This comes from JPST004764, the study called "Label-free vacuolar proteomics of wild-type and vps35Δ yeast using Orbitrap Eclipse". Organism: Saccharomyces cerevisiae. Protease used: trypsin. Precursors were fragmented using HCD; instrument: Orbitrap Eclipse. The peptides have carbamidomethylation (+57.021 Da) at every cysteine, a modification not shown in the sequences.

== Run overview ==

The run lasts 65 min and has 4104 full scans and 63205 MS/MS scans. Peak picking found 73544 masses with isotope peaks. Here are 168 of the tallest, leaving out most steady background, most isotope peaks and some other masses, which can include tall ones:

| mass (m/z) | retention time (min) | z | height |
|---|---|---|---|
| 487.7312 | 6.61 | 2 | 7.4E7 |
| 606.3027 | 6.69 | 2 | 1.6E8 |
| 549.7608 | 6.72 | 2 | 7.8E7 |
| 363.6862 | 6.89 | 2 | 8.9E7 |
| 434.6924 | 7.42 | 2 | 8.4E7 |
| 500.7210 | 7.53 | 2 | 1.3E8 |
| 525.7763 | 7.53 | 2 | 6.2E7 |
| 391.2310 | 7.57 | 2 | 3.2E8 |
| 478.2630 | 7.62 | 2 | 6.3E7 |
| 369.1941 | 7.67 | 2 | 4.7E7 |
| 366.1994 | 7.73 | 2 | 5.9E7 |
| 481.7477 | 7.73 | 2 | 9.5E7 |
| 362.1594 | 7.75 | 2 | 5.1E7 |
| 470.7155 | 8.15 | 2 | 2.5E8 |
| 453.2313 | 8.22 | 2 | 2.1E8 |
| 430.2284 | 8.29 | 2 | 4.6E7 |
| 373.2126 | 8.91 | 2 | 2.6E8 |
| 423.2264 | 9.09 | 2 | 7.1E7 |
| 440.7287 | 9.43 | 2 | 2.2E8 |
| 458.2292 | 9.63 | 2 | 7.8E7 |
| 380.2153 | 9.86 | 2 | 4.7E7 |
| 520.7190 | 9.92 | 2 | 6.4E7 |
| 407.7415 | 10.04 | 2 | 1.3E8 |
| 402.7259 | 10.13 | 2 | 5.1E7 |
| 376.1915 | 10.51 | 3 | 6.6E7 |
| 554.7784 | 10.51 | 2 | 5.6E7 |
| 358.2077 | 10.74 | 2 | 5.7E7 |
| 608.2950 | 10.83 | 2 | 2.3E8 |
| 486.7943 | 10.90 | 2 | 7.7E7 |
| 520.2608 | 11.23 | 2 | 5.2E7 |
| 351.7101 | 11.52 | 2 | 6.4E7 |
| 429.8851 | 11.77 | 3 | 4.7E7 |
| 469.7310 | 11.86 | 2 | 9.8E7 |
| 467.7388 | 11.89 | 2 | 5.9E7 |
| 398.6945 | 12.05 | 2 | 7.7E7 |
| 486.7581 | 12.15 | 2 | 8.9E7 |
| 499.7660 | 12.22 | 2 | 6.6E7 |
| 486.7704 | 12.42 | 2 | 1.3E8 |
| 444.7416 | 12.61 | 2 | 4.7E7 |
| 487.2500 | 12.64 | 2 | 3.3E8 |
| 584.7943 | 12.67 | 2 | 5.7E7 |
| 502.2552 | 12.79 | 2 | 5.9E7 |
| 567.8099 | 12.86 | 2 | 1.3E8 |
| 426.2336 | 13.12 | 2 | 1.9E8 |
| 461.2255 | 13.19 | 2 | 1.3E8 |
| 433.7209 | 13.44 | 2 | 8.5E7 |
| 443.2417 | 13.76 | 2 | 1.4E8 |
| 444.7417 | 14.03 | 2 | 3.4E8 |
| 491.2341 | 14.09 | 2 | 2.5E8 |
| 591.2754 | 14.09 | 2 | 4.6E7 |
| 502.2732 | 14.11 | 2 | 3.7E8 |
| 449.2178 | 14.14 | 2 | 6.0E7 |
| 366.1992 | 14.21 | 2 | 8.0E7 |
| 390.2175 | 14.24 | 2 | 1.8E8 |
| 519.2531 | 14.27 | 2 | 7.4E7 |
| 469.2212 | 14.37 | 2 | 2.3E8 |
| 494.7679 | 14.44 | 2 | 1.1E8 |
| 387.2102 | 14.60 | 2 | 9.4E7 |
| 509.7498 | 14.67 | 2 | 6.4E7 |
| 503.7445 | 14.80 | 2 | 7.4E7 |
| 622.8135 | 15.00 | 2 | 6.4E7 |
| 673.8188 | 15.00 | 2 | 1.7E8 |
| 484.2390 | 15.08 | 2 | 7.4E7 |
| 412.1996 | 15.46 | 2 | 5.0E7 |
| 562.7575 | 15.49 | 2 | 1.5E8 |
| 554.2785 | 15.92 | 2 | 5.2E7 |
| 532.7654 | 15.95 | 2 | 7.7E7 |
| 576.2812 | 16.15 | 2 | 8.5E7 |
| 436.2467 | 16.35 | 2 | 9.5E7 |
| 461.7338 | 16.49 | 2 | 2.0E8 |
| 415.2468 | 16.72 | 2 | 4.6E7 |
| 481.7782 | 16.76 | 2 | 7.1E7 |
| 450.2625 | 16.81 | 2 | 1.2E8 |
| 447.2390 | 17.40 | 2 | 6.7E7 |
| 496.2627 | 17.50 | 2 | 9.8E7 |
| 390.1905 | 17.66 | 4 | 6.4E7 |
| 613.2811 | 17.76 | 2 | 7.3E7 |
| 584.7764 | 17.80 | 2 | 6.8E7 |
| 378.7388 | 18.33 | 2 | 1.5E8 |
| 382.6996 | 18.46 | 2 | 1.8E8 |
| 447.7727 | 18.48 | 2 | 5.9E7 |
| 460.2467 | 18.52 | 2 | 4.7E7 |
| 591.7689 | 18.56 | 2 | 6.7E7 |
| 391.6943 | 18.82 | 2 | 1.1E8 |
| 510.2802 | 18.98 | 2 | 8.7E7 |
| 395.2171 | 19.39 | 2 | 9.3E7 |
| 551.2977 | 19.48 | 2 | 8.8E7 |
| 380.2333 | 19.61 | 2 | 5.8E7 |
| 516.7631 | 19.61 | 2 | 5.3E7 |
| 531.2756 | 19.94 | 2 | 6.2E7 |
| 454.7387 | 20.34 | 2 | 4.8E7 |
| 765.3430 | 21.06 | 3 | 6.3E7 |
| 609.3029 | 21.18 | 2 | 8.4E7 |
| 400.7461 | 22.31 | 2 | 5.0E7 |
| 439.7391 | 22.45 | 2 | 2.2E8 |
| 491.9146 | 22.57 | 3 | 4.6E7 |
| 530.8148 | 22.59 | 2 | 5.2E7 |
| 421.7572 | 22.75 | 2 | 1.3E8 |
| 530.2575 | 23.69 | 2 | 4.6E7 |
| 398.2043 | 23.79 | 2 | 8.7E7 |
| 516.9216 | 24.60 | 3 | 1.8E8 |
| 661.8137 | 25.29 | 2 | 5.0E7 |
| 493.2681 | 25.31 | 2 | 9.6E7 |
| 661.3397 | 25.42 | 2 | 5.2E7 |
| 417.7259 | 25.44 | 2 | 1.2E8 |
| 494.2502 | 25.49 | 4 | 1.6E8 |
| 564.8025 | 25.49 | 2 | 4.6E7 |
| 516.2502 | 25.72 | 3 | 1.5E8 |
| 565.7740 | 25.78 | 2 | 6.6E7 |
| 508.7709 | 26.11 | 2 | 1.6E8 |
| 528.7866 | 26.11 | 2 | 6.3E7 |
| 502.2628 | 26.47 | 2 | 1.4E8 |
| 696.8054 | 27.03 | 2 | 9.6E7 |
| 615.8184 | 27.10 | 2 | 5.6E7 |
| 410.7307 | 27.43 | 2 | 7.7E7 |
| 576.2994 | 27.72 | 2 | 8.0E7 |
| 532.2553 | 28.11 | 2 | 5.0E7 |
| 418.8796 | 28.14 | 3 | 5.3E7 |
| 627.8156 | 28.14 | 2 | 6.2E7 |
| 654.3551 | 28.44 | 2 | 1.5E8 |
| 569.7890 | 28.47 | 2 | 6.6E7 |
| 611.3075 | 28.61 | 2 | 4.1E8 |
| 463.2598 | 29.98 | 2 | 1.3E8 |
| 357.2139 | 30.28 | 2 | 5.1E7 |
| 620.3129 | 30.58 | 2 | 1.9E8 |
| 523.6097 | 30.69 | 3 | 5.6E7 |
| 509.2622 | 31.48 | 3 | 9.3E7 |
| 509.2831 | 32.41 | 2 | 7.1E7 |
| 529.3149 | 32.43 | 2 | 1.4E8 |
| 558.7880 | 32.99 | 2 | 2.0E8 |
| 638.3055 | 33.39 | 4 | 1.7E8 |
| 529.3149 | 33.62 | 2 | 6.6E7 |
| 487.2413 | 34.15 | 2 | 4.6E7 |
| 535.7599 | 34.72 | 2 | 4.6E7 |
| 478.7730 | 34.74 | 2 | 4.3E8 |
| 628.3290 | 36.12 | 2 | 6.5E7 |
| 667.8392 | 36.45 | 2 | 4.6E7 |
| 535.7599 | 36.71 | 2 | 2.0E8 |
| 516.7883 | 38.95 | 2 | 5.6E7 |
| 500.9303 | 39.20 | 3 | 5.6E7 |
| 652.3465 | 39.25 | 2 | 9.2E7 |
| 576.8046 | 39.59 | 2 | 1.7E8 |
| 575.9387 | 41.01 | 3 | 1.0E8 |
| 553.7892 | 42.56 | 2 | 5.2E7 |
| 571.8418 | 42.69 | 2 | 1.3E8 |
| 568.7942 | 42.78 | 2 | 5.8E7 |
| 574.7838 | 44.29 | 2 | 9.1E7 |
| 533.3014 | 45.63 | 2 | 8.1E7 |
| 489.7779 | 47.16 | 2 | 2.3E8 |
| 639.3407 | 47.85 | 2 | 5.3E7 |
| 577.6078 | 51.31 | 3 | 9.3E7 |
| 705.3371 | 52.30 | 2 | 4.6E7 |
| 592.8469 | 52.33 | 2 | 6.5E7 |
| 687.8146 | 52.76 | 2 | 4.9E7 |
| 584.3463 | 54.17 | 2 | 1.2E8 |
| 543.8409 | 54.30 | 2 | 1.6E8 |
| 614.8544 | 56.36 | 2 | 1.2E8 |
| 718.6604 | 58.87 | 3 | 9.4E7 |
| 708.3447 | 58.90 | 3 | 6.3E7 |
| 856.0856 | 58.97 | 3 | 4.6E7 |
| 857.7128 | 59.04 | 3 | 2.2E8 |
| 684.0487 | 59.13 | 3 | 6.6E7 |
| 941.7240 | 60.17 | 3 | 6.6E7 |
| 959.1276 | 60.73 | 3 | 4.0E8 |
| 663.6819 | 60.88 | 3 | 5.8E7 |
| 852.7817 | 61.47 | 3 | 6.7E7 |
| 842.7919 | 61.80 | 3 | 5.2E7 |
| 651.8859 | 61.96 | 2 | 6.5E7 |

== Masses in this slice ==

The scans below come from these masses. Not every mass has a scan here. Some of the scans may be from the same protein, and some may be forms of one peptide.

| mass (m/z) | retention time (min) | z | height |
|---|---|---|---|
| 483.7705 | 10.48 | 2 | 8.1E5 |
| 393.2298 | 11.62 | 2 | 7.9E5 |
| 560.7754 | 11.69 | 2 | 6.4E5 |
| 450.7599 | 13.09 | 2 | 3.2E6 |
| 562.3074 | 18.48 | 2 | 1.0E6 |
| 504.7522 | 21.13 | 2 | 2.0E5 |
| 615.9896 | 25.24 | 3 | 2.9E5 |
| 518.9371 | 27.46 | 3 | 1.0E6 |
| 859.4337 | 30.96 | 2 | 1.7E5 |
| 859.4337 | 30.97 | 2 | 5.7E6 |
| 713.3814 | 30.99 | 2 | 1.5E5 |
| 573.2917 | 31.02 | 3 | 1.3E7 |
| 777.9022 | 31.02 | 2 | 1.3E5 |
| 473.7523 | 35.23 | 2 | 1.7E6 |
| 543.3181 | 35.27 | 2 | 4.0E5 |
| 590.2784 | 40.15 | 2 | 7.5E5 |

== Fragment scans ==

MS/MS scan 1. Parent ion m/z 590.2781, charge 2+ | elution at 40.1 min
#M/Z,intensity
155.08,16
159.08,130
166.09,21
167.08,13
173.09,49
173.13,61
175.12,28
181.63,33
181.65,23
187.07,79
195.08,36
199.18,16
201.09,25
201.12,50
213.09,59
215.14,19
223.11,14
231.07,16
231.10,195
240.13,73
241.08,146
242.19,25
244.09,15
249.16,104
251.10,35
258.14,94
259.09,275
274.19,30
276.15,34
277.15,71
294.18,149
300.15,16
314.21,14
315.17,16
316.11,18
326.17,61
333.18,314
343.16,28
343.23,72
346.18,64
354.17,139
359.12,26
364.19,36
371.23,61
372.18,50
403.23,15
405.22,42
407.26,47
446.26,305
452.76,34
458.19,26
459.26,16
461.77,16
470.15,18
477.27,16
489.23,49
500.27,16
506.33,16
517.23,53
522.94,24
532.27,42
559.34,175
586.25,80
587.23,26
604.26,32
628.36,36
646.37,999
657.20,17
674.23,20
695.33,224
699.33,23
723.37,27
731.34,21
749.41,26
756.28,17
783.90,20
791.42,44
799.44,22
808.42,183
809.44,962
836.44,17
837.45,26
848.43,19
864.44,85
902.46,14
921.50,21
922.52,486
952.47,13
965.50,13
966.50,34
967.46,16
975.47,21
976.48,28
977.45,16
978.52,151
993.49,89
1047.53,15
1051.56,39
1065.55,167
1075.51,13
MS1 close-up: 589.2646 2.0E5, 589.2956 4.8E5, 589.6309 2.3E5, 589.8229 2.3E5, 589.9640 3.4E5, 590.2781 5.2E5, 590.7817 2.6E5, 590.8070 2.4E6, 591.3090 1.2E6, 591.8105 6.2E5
Top candidate: DAEDNEVIKF
Estimated probability: 90%
Source protein: Eukaryotic peptide chain release factor subunit 1 (SUP45, P12385)
Labelled peaks:
a2 159.08
y1 166.09
b2 187.07
y2-NH3 277.15
y2 294.18
b3 316.11
y3 407.26
y4 506.33
b6-NH3 657.20
b6 674.23
y6 749.41
y7 864.44
y8-H2O 975.47
y8 993.49

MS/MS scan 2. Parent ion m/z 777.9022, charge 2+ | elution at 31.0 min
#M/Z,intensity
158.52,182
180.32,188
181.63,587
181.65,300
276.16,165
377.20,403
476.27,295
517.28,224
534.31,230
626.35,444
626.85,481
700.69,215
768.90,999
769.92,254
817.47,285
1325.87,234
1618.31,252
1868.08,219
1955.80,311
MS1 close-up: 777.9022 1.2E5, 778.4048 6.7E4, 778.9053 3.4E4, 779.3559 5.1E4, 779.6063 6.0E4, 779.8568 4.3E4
Top candidate: ESSPSHIELVVTEK
Estimated probability: 90%
Source protein: Large ribosomal subunit protein uL22A (RPL17A, P05740) (or a close relative)
Labelled peaks:
y2 276.16
y3 377.20
y4 476.27
y9++ 534.31
y11++ 626.35
y11++ M+1 626.85
precursor-H2O++ 768.90
y7 817.47

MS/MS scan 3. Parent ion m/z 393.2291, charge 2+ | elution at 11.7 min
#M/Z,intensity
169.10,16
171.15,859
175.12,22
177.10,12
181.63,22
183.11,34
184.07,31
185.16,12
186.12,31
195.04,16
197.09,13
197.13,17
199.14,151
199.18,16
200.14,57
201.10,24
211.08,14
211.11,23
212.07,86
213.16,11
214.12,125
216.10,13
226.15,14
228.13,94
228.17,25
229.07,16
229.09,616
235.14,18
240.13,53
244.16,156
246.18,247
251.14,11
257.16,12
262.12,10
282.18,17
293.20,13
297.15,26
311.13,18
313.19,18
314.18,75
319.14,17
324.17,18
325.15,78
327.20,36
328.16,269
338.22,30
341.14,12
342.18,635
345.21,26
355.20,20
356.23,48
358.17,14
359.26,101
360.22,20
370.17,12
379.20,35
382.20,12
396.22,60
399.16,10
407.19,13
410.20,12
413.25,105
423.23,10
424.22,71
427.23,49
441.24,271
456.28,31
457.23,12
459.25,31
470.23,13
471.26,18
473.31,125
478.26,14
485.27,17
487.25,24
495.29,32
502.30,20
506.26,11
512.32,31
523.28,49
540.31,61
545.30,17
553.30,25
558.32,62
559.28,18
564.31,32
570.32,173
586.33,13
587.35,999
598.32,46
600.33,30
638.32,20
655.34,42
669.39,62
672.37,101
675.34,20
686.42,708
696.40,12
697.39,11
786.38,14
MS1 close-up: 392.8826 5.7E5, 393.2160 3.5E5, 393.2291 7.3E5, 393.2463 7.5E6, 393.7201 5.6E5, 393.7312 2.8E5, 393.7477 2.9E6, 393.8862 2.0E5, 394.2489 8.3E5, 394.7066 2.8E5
Top candidate: LNVNTPK
Estimated probability: 90%
Source protein: Factor arrest protein 8 (FAR8, Q05040)
Labelled peaks:
a2 200.14
b2-NH3 211.11
y2-H2O 226.15
b2 228.13
y2 244.16
b3 327.20
y3 345.21
a4 413.25
b4-H2O 423.23
b4-NH3 424.22
b4 441.24
y4 459.25
y5-H2O 540.31
y5 558.32
y6-NH3 655.34
y6 672.37
Further peaks fit a co-eluting peptide: VVNNIVK/2 at m/z 393.25, with b2 199.14, y2 246.18, b3 313.19, y3 359.26, b4 427.23, y4 473.31, y5 587.35, y6 686.42

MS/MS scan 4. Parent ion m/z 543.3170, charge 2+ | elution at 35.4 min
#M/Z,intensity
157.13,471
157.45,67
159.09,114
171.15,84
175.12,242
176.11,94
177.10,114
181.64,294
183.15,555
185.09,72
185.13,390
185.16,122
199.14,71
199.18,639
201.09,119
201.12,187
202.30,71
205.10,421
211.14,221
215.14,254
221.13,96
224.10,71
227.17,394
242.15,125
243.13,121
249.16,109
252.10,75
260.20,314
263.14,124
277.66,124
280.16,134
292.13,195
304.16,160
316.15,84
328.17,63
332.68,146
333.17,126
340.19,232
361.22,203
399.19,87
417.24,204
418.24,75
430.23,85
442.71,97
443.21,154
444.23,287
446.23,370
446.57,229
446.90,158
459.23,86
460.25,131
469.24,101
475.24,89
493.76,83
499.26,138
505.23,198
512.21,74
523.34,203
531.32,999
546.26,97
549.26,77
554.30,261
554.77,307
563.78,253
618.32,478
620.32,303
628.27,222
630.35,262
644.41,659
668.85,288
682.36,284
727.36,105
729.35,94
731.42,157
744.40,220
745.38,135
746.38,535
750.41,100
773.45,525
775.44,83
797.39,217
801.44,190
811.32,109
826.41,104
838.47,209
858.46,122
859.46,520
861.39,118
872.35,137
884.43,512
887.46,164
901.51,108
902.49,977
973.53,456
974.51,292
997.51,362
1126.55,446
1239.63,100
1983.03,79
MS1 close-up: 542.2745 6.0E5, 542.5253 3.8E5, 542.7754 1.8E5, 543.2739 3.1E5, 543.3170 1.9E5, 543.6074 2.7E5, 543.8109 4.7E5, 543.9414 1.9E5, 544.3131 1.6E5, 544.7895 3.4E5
Top candidate: LLIQLSNER
Estimated probability: 99%
Source protein: Factor arrest protein 8 (FAR8, Q05040)
Labelled peaks:
y1 175.12
a2 199.18
b2 227.17
y2 304.16
y7++ 430.23
y4 505.23
y5 618.32
y6-NH3 729.35
y6 746.38
y7 859.46
Further peaks fit a co-eluting peptide: FGSPIELSDQHIER/3 at m/z 543.27, with b2 205.10, b3 292.13, y3 417.24, y4 554.30, y5 682.36, y6 797.39, y8 997.51, y9 1126.55, y10 1239.63

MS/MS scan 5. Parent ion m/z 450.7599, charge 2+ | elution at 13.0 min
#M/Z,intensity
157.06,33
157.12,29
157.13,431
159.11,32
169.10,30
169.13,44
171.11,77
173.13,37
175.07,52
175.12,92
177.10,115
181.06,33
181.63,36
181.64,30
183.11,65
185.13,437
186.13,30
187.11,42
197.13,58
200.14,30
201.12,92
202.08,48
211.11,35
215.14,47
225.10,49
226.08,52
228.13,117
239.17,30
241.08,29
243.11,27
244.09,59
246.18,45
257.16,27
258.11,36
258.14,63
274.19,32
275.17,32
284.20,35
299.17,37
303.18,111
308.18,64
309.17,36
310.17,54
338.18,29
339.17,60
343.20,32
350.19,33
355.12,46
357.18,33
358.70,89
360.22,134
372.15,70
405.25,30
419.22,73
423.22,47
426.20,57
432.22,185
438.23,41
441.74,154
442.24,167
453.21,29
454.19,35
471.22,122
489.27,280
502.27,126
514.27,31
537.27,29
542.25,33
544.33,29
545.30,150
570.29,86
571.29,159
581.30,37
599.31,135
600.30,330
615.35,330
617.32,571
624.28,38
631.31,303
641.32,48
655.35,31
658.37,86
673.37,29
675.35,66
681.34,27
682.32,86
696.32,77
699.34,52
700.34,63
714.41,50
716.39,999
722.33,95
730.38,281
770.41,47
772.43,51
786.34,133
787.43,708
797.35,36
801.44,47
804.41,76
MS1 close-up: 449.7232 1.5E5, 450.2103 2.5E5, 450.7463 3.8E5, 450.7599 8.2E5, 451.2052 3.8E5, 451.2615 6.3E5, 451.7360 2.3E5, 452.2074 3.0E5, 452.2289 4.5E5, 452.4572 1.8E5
Top candidate: LAVQENVK
Estimated probability: 99%
Source protein: Factor arrest protein 8 (FAR8, Q05040)
Labelled peaks:
a2 157.13
int AV 171.11
b2 185.13
int VQ-CO 200.14
int EN-H2O 226.08
int VQ 228.13
int EN 244.09
y2 246.18
int QE 258.11
b3 284.20
int AVQ 299.17
y5++ 309.17
int VQE-H2O 339.17
y3-NH3 343.20
y6-NH3++ 350.19
int VQE 357.18
y6++ 358.70
y3 360.22
int QEN 372.15
int VQEN 471.22
y4 489.27
y5-H2O 599.31
y5-NH3 600.30
y5 617.32
y6 716.39
y7-NH3 770.41
y7 787.43

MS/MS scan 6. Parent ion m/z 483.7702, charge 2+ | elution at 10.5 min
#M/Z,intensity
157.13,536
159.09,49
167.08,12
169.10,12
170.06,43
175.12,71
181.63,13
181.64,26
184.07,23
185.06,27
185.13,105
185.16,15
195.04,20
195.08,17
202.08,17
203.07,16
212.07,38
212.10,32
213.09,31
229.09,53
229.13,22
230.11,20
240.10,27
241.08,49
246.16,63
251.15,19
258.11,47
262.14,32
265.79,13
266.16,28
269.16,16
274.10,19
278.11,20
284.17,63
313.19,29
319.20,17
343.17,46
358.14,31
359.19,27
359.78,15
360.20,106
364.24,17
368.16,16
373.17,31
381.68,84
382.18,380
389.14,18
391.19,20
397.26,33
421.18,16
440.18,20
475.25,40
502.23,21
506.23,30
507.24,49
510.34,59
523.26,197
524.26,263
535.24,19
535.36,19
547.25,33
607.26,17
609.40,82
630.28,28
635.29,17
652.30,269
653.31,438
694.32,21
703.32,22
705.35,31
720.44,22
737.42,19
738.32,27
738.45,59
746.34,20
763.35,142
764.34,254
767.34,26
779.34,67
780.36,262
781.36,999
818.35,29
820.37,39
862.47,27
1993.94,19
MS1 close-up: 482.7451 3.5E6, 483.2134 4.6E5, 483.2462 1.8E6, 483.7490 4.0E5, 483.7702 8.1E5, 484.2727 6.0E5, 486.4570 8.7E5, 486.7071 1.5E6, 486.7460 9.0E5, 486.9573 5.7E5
Top candidate: NNEVLLHK
Estimated probability: 90%
Source protein: Factor arrest protein 8 (FAR8, Q05040)
Labelled peaks:
b2-NH3 212.07
b2 229.09
y2-H2O 266.16
y2 284.17
b3 358.14
y3 397.26
precursor-NH3++ 475.25
y4 510.34
y5 609.40
y6-H2O 720.44
y6 738.45
Further peaks fit a co-eluting peptide: AIQEYNAR/2 at m/z 482.74, with y1 175.12, b2 185.13, y2 246.16, b3 313.19, y3 360.20, y4 523.26, y5 652.30, y6 780.36

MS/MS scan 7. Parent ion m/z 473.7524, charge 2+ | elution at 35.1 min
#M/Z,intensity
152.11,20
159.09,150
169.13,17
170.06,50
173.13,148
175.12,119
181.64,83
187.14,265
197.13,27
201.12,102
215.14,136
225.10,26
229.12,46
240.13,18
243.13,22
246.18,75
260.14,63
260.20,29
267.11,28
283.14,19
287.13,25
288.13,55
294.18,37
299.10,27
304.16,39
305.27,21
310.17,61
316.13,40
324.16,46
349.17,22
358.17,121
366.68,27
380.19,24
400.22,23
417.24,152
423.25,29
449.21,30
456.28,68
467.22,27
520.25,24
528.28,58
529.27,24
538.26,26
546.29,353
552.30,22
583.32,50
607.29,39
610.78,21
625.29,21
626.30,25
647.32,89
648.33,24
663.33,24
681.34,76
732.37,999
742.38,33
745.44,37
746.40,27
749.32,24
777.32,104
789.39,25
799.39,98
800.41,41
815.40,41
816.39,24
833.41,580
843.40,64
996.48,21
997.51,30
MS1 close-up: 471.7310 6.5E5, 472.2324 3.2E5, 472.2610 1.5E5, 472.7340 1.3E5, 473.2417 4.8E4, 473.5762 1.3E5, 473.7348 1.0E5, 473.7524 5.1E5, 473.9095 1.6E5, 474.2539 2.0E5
Top candidate: ITWELER
Estimated probability: 99%
Source protein: Factor arrest protein 8 (FAR8, Q05040)
Labelled peaks:
imm W 159.09
y1 175.12
a2 187.14
b2-H2O 197.13
b2 215.14
int EL 243.13
int TW-CO 260.14
y2-NH3 287.13
int TW 288.13
y2 304.16
int WE 316.13
y5-NH3++ 358.17
y5++ 366.68
y3-NH3 400.22
y3 417.24
y4-H2O 528.28
y4 546.29
y5 732.37
y6-H2O 815.40
y6-NH3 816.39
y6 833.41

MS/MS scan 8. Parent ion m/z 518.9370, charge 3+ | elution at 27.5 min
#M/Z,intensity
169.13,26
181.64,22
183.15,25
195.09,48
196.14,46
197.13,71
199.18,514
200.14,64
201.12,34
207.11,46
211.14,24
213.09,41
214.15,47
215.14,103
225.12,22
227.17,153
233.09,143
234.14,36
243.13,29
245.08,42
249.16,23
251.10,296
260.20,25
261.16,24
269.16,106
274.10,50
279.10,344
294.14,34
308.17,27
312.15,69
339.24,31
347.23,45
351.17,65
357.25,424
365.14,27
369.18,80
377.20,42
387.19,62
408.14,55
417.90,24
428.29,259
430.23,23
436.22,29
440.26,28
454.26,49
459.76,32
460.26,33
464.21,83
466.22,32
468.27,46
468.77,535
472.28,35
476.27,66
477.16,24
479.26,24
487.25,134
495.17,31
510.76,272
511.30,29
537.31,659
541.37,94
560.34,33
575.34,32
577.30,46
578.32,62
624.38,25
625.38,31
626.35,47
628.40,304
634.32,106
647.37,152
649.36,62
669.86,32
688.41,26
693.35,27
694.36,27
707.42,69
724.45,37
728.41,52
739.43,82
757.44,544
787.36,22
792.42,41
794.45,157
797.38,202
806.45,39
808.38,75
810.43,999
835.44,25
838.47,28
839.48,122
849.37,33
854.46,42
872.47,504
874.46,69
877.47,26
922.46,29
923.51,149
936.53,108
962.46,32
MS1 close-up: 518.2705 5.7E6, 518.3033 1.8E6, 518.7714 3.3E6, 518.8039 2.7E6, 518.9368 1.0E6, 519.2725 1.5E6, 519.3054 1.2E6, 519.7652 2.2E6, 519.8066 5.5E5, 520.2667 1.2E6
The same neutral mass as scan 2, at another charge, but 3 min earlier. The peaks in common include scan 2's y3, y4 and y11++.
Top candidate: ESSPSHIELVVTEK
Estimated probability: 55%
Source protein: Large ribosomal subunit protein uL22A (RPL17A, P05740) (or a close relative), if the peptide is right
Labelled peaks:
y3 377.20
y11+++ 417.90
y4 476.27
y5 575.34
y11++ 626.35
y12++ 669.86
y6 688.41
b8-H2O 849.37
b9-H2O 962.46

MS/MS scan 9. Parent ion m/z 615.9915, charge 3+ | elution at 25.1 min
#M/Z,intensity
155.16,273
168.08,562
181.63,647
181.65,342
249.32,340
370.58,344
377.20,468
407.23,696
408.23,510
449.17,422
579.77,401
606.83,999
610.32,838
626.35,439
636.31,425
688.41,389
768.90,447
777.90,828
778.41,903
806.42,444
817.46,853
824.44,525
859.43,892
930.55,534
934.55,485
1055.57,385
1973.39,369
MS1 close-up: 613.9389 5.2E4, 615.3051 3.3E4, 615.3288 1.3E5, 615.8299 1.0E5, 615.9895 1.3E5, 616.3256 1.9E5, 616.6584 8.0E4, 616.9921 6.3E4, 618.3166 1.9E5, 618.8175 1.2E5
Relative to scan 2, this peptide measures about 291.16 Da heavier. Recurring here: scan 2's y3, y7 and y11++.
Top candidate: KYESSPSHIELVVTEK
Estimated probability: 99%
Source protein: Large ribosomal subunit protein uL22A (RPL17A, P05740) (or a close relative)
Labelled peaks:
y3 377.20
b10++ 579.77
precursor-NH3+++ 610.32
y11++ 626.35
b11++ 636.31
y6 688.41
y14-H2O++ 768.90
y14++ 777.90
y14++ M+1 778.41
y7 817.46
y15++ 859.43
y8 930.55

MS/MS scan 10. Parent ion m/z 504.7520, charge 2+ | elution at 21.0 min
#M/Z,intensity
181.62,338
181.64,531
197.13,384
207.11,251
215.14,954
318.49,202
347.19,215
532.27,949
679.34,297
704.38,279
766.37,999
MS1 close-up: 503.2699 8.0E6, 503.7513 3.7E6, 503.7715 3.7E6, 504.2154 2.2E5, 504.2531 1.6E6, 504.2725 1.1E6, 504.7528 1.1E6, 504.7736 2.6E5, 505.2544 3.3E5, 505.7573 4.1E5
Top candidate: EISFANAEK
Estimated probability: 99%
Source protein: Uncharacterized membrane protein YGL140C (YGL140C, P53120)
Labelled peaks:
a2 215.14
y3 347.19
y5 532.27
y6 679.34
y7 766.37

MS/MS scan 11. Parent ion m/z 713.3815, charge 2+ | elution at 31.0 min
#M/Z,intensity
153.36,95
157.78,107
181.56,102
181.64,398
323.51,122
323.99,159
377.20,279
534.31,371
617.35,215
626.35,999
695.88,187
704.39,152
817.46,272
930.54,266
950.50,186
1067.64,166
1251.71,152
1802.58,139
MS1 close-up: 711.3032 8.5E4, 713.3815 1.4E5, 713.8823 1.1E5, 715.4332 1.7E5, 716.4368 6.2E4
Compared with scan 2, the neutral mass is about 129.04 Da lighter. The two peak together, so the shorter may have broken off the longer in the ion source. Shared peaks include scan 2's y3, y7, y9++ and y11++.
Top candidate: SSPSHIELVVTEK
Estimated probability: 99%
Source protein: Large ribosomal subunit protein uL22A (RPL17A, P05740) (or a close relative)
Labelled peaks:
y3 377.20
y9++ 534.31
y11-H2O++ 617.35
y11++ 626.35
precursor-H2O++ 704.39
y7 817.46
y8 930.54
b9 950.50
y11 1251.71

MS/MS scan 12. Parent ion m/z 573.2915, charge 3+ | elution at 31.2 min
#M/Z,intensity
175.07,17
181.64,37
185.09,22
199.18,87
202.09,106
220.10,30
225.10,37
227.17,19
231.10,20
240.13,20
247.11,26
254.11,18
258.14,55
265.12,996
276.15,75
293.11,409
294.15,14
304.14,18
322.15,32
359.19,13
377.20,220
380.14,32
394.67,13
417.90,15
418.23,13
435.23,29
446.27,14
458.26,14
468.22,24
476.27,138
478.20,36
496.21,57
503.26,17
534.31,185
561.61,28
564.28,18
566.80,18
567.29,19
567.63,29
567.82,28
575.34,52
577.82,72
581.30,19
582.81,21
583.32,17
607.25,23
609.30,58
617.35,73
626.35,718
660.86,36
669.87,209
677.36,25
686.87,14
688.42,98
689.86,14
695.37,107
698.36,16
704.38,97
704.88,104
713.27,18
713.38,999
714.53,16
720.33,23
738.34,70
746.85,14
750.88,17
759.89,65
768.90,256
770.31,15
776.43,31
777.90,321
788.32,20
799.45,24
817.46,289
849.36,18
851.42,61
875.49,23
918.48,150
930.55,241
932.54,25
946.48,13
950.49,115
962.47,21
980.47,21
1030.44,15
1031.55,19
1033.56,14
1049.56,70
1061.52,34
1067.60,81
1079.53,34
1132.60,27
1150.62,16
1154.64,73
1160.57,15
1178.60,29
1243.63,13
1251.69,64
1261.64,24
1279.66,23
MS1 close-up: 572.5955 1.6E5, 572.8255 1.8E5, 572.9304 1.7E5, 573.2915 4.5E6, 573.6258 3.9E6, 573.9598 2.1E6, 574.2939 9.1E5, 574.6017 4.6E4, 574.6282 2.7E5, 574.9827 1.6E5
Against scan 9, the neutral mass is about 128.10 Da lighter. The peaks in common include that scan's y3, y6, y7, y8, y11++ and y14++.
Top candidate: YESSPSHIELVVTEK
Estimated probability: 99%
Source protein: Large ribosomal subunit protein uL22A (RPL17A, P05740) (or a close relative)
Labelled peaks:
int SS 175.07
int SP 185.09
int SH 225.10
int TE 231.10
y2-H2O 258.14
a2 265.12
y2 276.15
b2 293.11
int PSH-H2O 304.14
int PSH 322.15
y3-H2O 359.19
y3 377.20
b3 380.14
b7++ 394.67
int PSHI 435.23
y4-H2O 458.26
y4 476.27
y9++ 534.31
int PSHIE 564.28
precursor-H2O+++ 567.29
precursor-H2O+++ M+1 567.63
y5 575.34
y10++ 577.82
y11-H2O++ 617.35
y11++ 626.35
y12-H2O++ 660.86
y12++ 669.87
int PSHIEL 677.36
y6 688.42
y13-H2O++ 704.38
y13-H2O++ M+1 704.88
y13++ 713.38
y14-H2O++ 768.90
b7-H2O 770.31
y14++ 777.90
b7 788.32
y7-H2O 799.45
y7 817.46
y8 930.55
b9 1030.44
y9 1067.60
y10 1154.64
y11 1251.69

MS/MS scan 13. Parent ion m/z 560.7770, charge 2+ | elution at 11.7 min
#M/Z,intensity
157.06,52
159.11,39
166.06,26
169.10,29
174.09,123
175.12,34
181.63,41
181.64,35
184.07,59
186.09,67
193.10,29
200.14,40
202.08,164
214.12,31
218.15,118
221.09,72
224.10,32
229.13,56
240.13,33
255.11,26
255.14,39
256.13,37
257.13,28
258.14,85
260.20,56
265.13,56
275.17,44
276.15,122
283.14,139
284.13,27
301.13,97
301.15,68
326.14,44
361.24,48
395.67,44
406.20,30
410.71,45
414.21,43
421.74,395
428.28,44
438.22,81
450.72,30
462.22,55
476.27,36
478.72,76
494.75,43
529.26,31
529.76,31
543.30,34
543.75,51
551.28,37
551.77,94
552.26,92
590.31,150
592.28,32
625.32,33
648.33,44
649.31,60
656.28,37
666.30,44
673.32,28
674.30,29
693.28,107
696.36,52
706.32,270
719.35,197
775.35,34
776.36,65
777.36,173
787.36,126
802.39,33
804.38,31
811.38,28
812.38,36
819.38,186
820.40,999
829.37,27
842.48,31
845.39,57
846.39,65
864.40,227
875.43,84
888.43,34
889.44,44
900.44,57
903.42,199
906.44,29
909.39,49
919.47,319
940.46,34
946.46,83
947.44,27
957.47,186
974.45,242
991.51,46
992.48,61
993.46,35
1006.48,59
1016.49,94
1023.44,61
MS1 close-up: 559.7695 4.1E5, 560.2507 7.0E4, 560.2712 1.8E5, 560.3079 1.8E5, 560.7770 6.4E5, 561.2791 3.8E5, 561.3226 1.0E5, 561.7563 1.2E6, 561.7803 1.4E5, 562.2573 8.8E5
Top candidate: NSVTENDTLK
Estimated probability: 99%
Source protein: Uncharacterized membrane protein YGL140C (YGL140C, P53120)
Labelled peaks:
a2 174.09
b2-H2O 184.07
b2 202.08
y2 260.20
b3-H2O 283.14
b3 301.15
y3 361.24
y7++ 410.71
y4 476.27
y9-H2O++ 494.75
precursor-H2O++ 551.77
precursor-NH3++ 552.26
y5 590.31
y6 719.35
y7-H2O 802.39
y7 820.40
y8 919.47
Further peaks fit a co-eluting peptide: YDEREPLAK/2 at m/z 560.78, with y2 218.15, y4 428.28, b5 693.28, b7 903.42, b8 974.45

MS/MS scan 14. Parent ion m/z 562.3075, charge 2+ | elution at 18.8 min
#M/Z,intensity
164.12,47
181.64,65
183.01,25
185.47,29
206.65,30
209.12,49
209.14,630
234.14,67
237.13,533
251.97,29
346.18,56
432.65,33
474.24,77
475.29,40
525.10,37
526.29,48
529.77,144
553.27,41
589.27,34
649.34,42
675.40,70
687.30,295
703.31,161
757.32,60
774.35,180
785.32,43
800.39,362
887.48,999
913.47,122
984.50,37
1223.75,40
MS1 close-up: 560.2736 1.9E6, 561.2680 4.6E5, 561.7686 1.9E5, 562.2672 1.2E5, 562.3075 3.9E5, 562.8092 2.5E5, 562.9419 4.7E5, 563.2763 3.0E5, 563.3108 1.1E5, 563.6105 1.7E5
Top candidate: HVPDSLLQSK
Estimated probability: 90%
Source protein: Factor arrest protein 8 (FAR8, Q05040)
Labelled peaks:
a2 209.14
y2 234.14
b2 237.13
y4 475.29
int PDSLL 526.29
b6 649.34
y6 675.40
y8 887.48

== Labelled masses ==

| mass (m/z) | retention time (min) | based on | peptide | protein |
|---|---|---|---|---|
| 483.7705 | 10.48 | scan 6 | NNEVLLHK | FAR8 |
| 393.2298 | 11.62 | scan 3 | LNVNTPK | FAR8 |
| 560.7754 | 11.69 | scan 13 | NSVTENDTLK | YGL140C |
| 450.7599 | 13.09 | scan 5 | LAVQENVK | FAR8 |
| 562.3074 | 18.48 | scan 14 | HVPDSLLQSK | FAR8 |
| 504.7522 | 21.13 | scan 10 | EISFANAEK | YGL140C |
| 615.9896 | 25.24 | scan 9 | KYESSPSHIELVVTEK | RPL17A (or a close relative) |
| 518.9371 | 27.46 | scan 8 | ESSPSHIELVVTEK (uncertain) | RPL17A (or a close relative), if the peptide is right |
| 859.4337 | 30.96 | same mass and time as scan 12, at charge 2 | YESSPSHIELVVTEK | RPL17A (or a close relative) |
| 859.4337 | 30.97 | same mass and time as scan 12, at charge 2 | YESSPSHIELVVTEK | RPL17A (or a close relative) |
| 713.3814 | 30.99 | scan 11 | SSPSHIELVVTEK | RPL17A (or a close relative) |
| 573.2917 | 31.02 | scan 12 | YESSPSHIELVVTEK | RPL17A (or a close relative) |
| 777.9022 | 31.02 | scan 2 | ESSPSHIELVVTEK | RPL17A (or a close relative) |
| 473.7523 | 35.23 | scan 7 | ITWELER | FAR8 |
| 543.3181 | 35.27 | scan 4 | LLIQLSNER | FAR8 |
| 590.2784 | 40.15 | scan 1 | DAEDNEVIKF | SUP45 |

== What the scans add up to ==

- Scans 2, 9, 11 and 12: 4 peptides of Large ribosomal subunit protein uL22A (RPL17A, P05740). These scans cover residues 138-153 of its 184 residues. Each could also come from a close relative. Scan 8 may belong here too.
- Scans 3, 4, 5, 6, 7 and 14: 6 peptides of Factor arrest protein 8 (FAR8, Q05040). These scans cover residues 33-39, 78-95, 128-134, 413-421 and 513-520 of its 523 residues.
- Scans 10 and 13: 2 peptides of Uncharacterized membrane protein YGL140C (YGL140C, P53120). These scans cover residues 337-345 and 514-523 of its 1219 residues.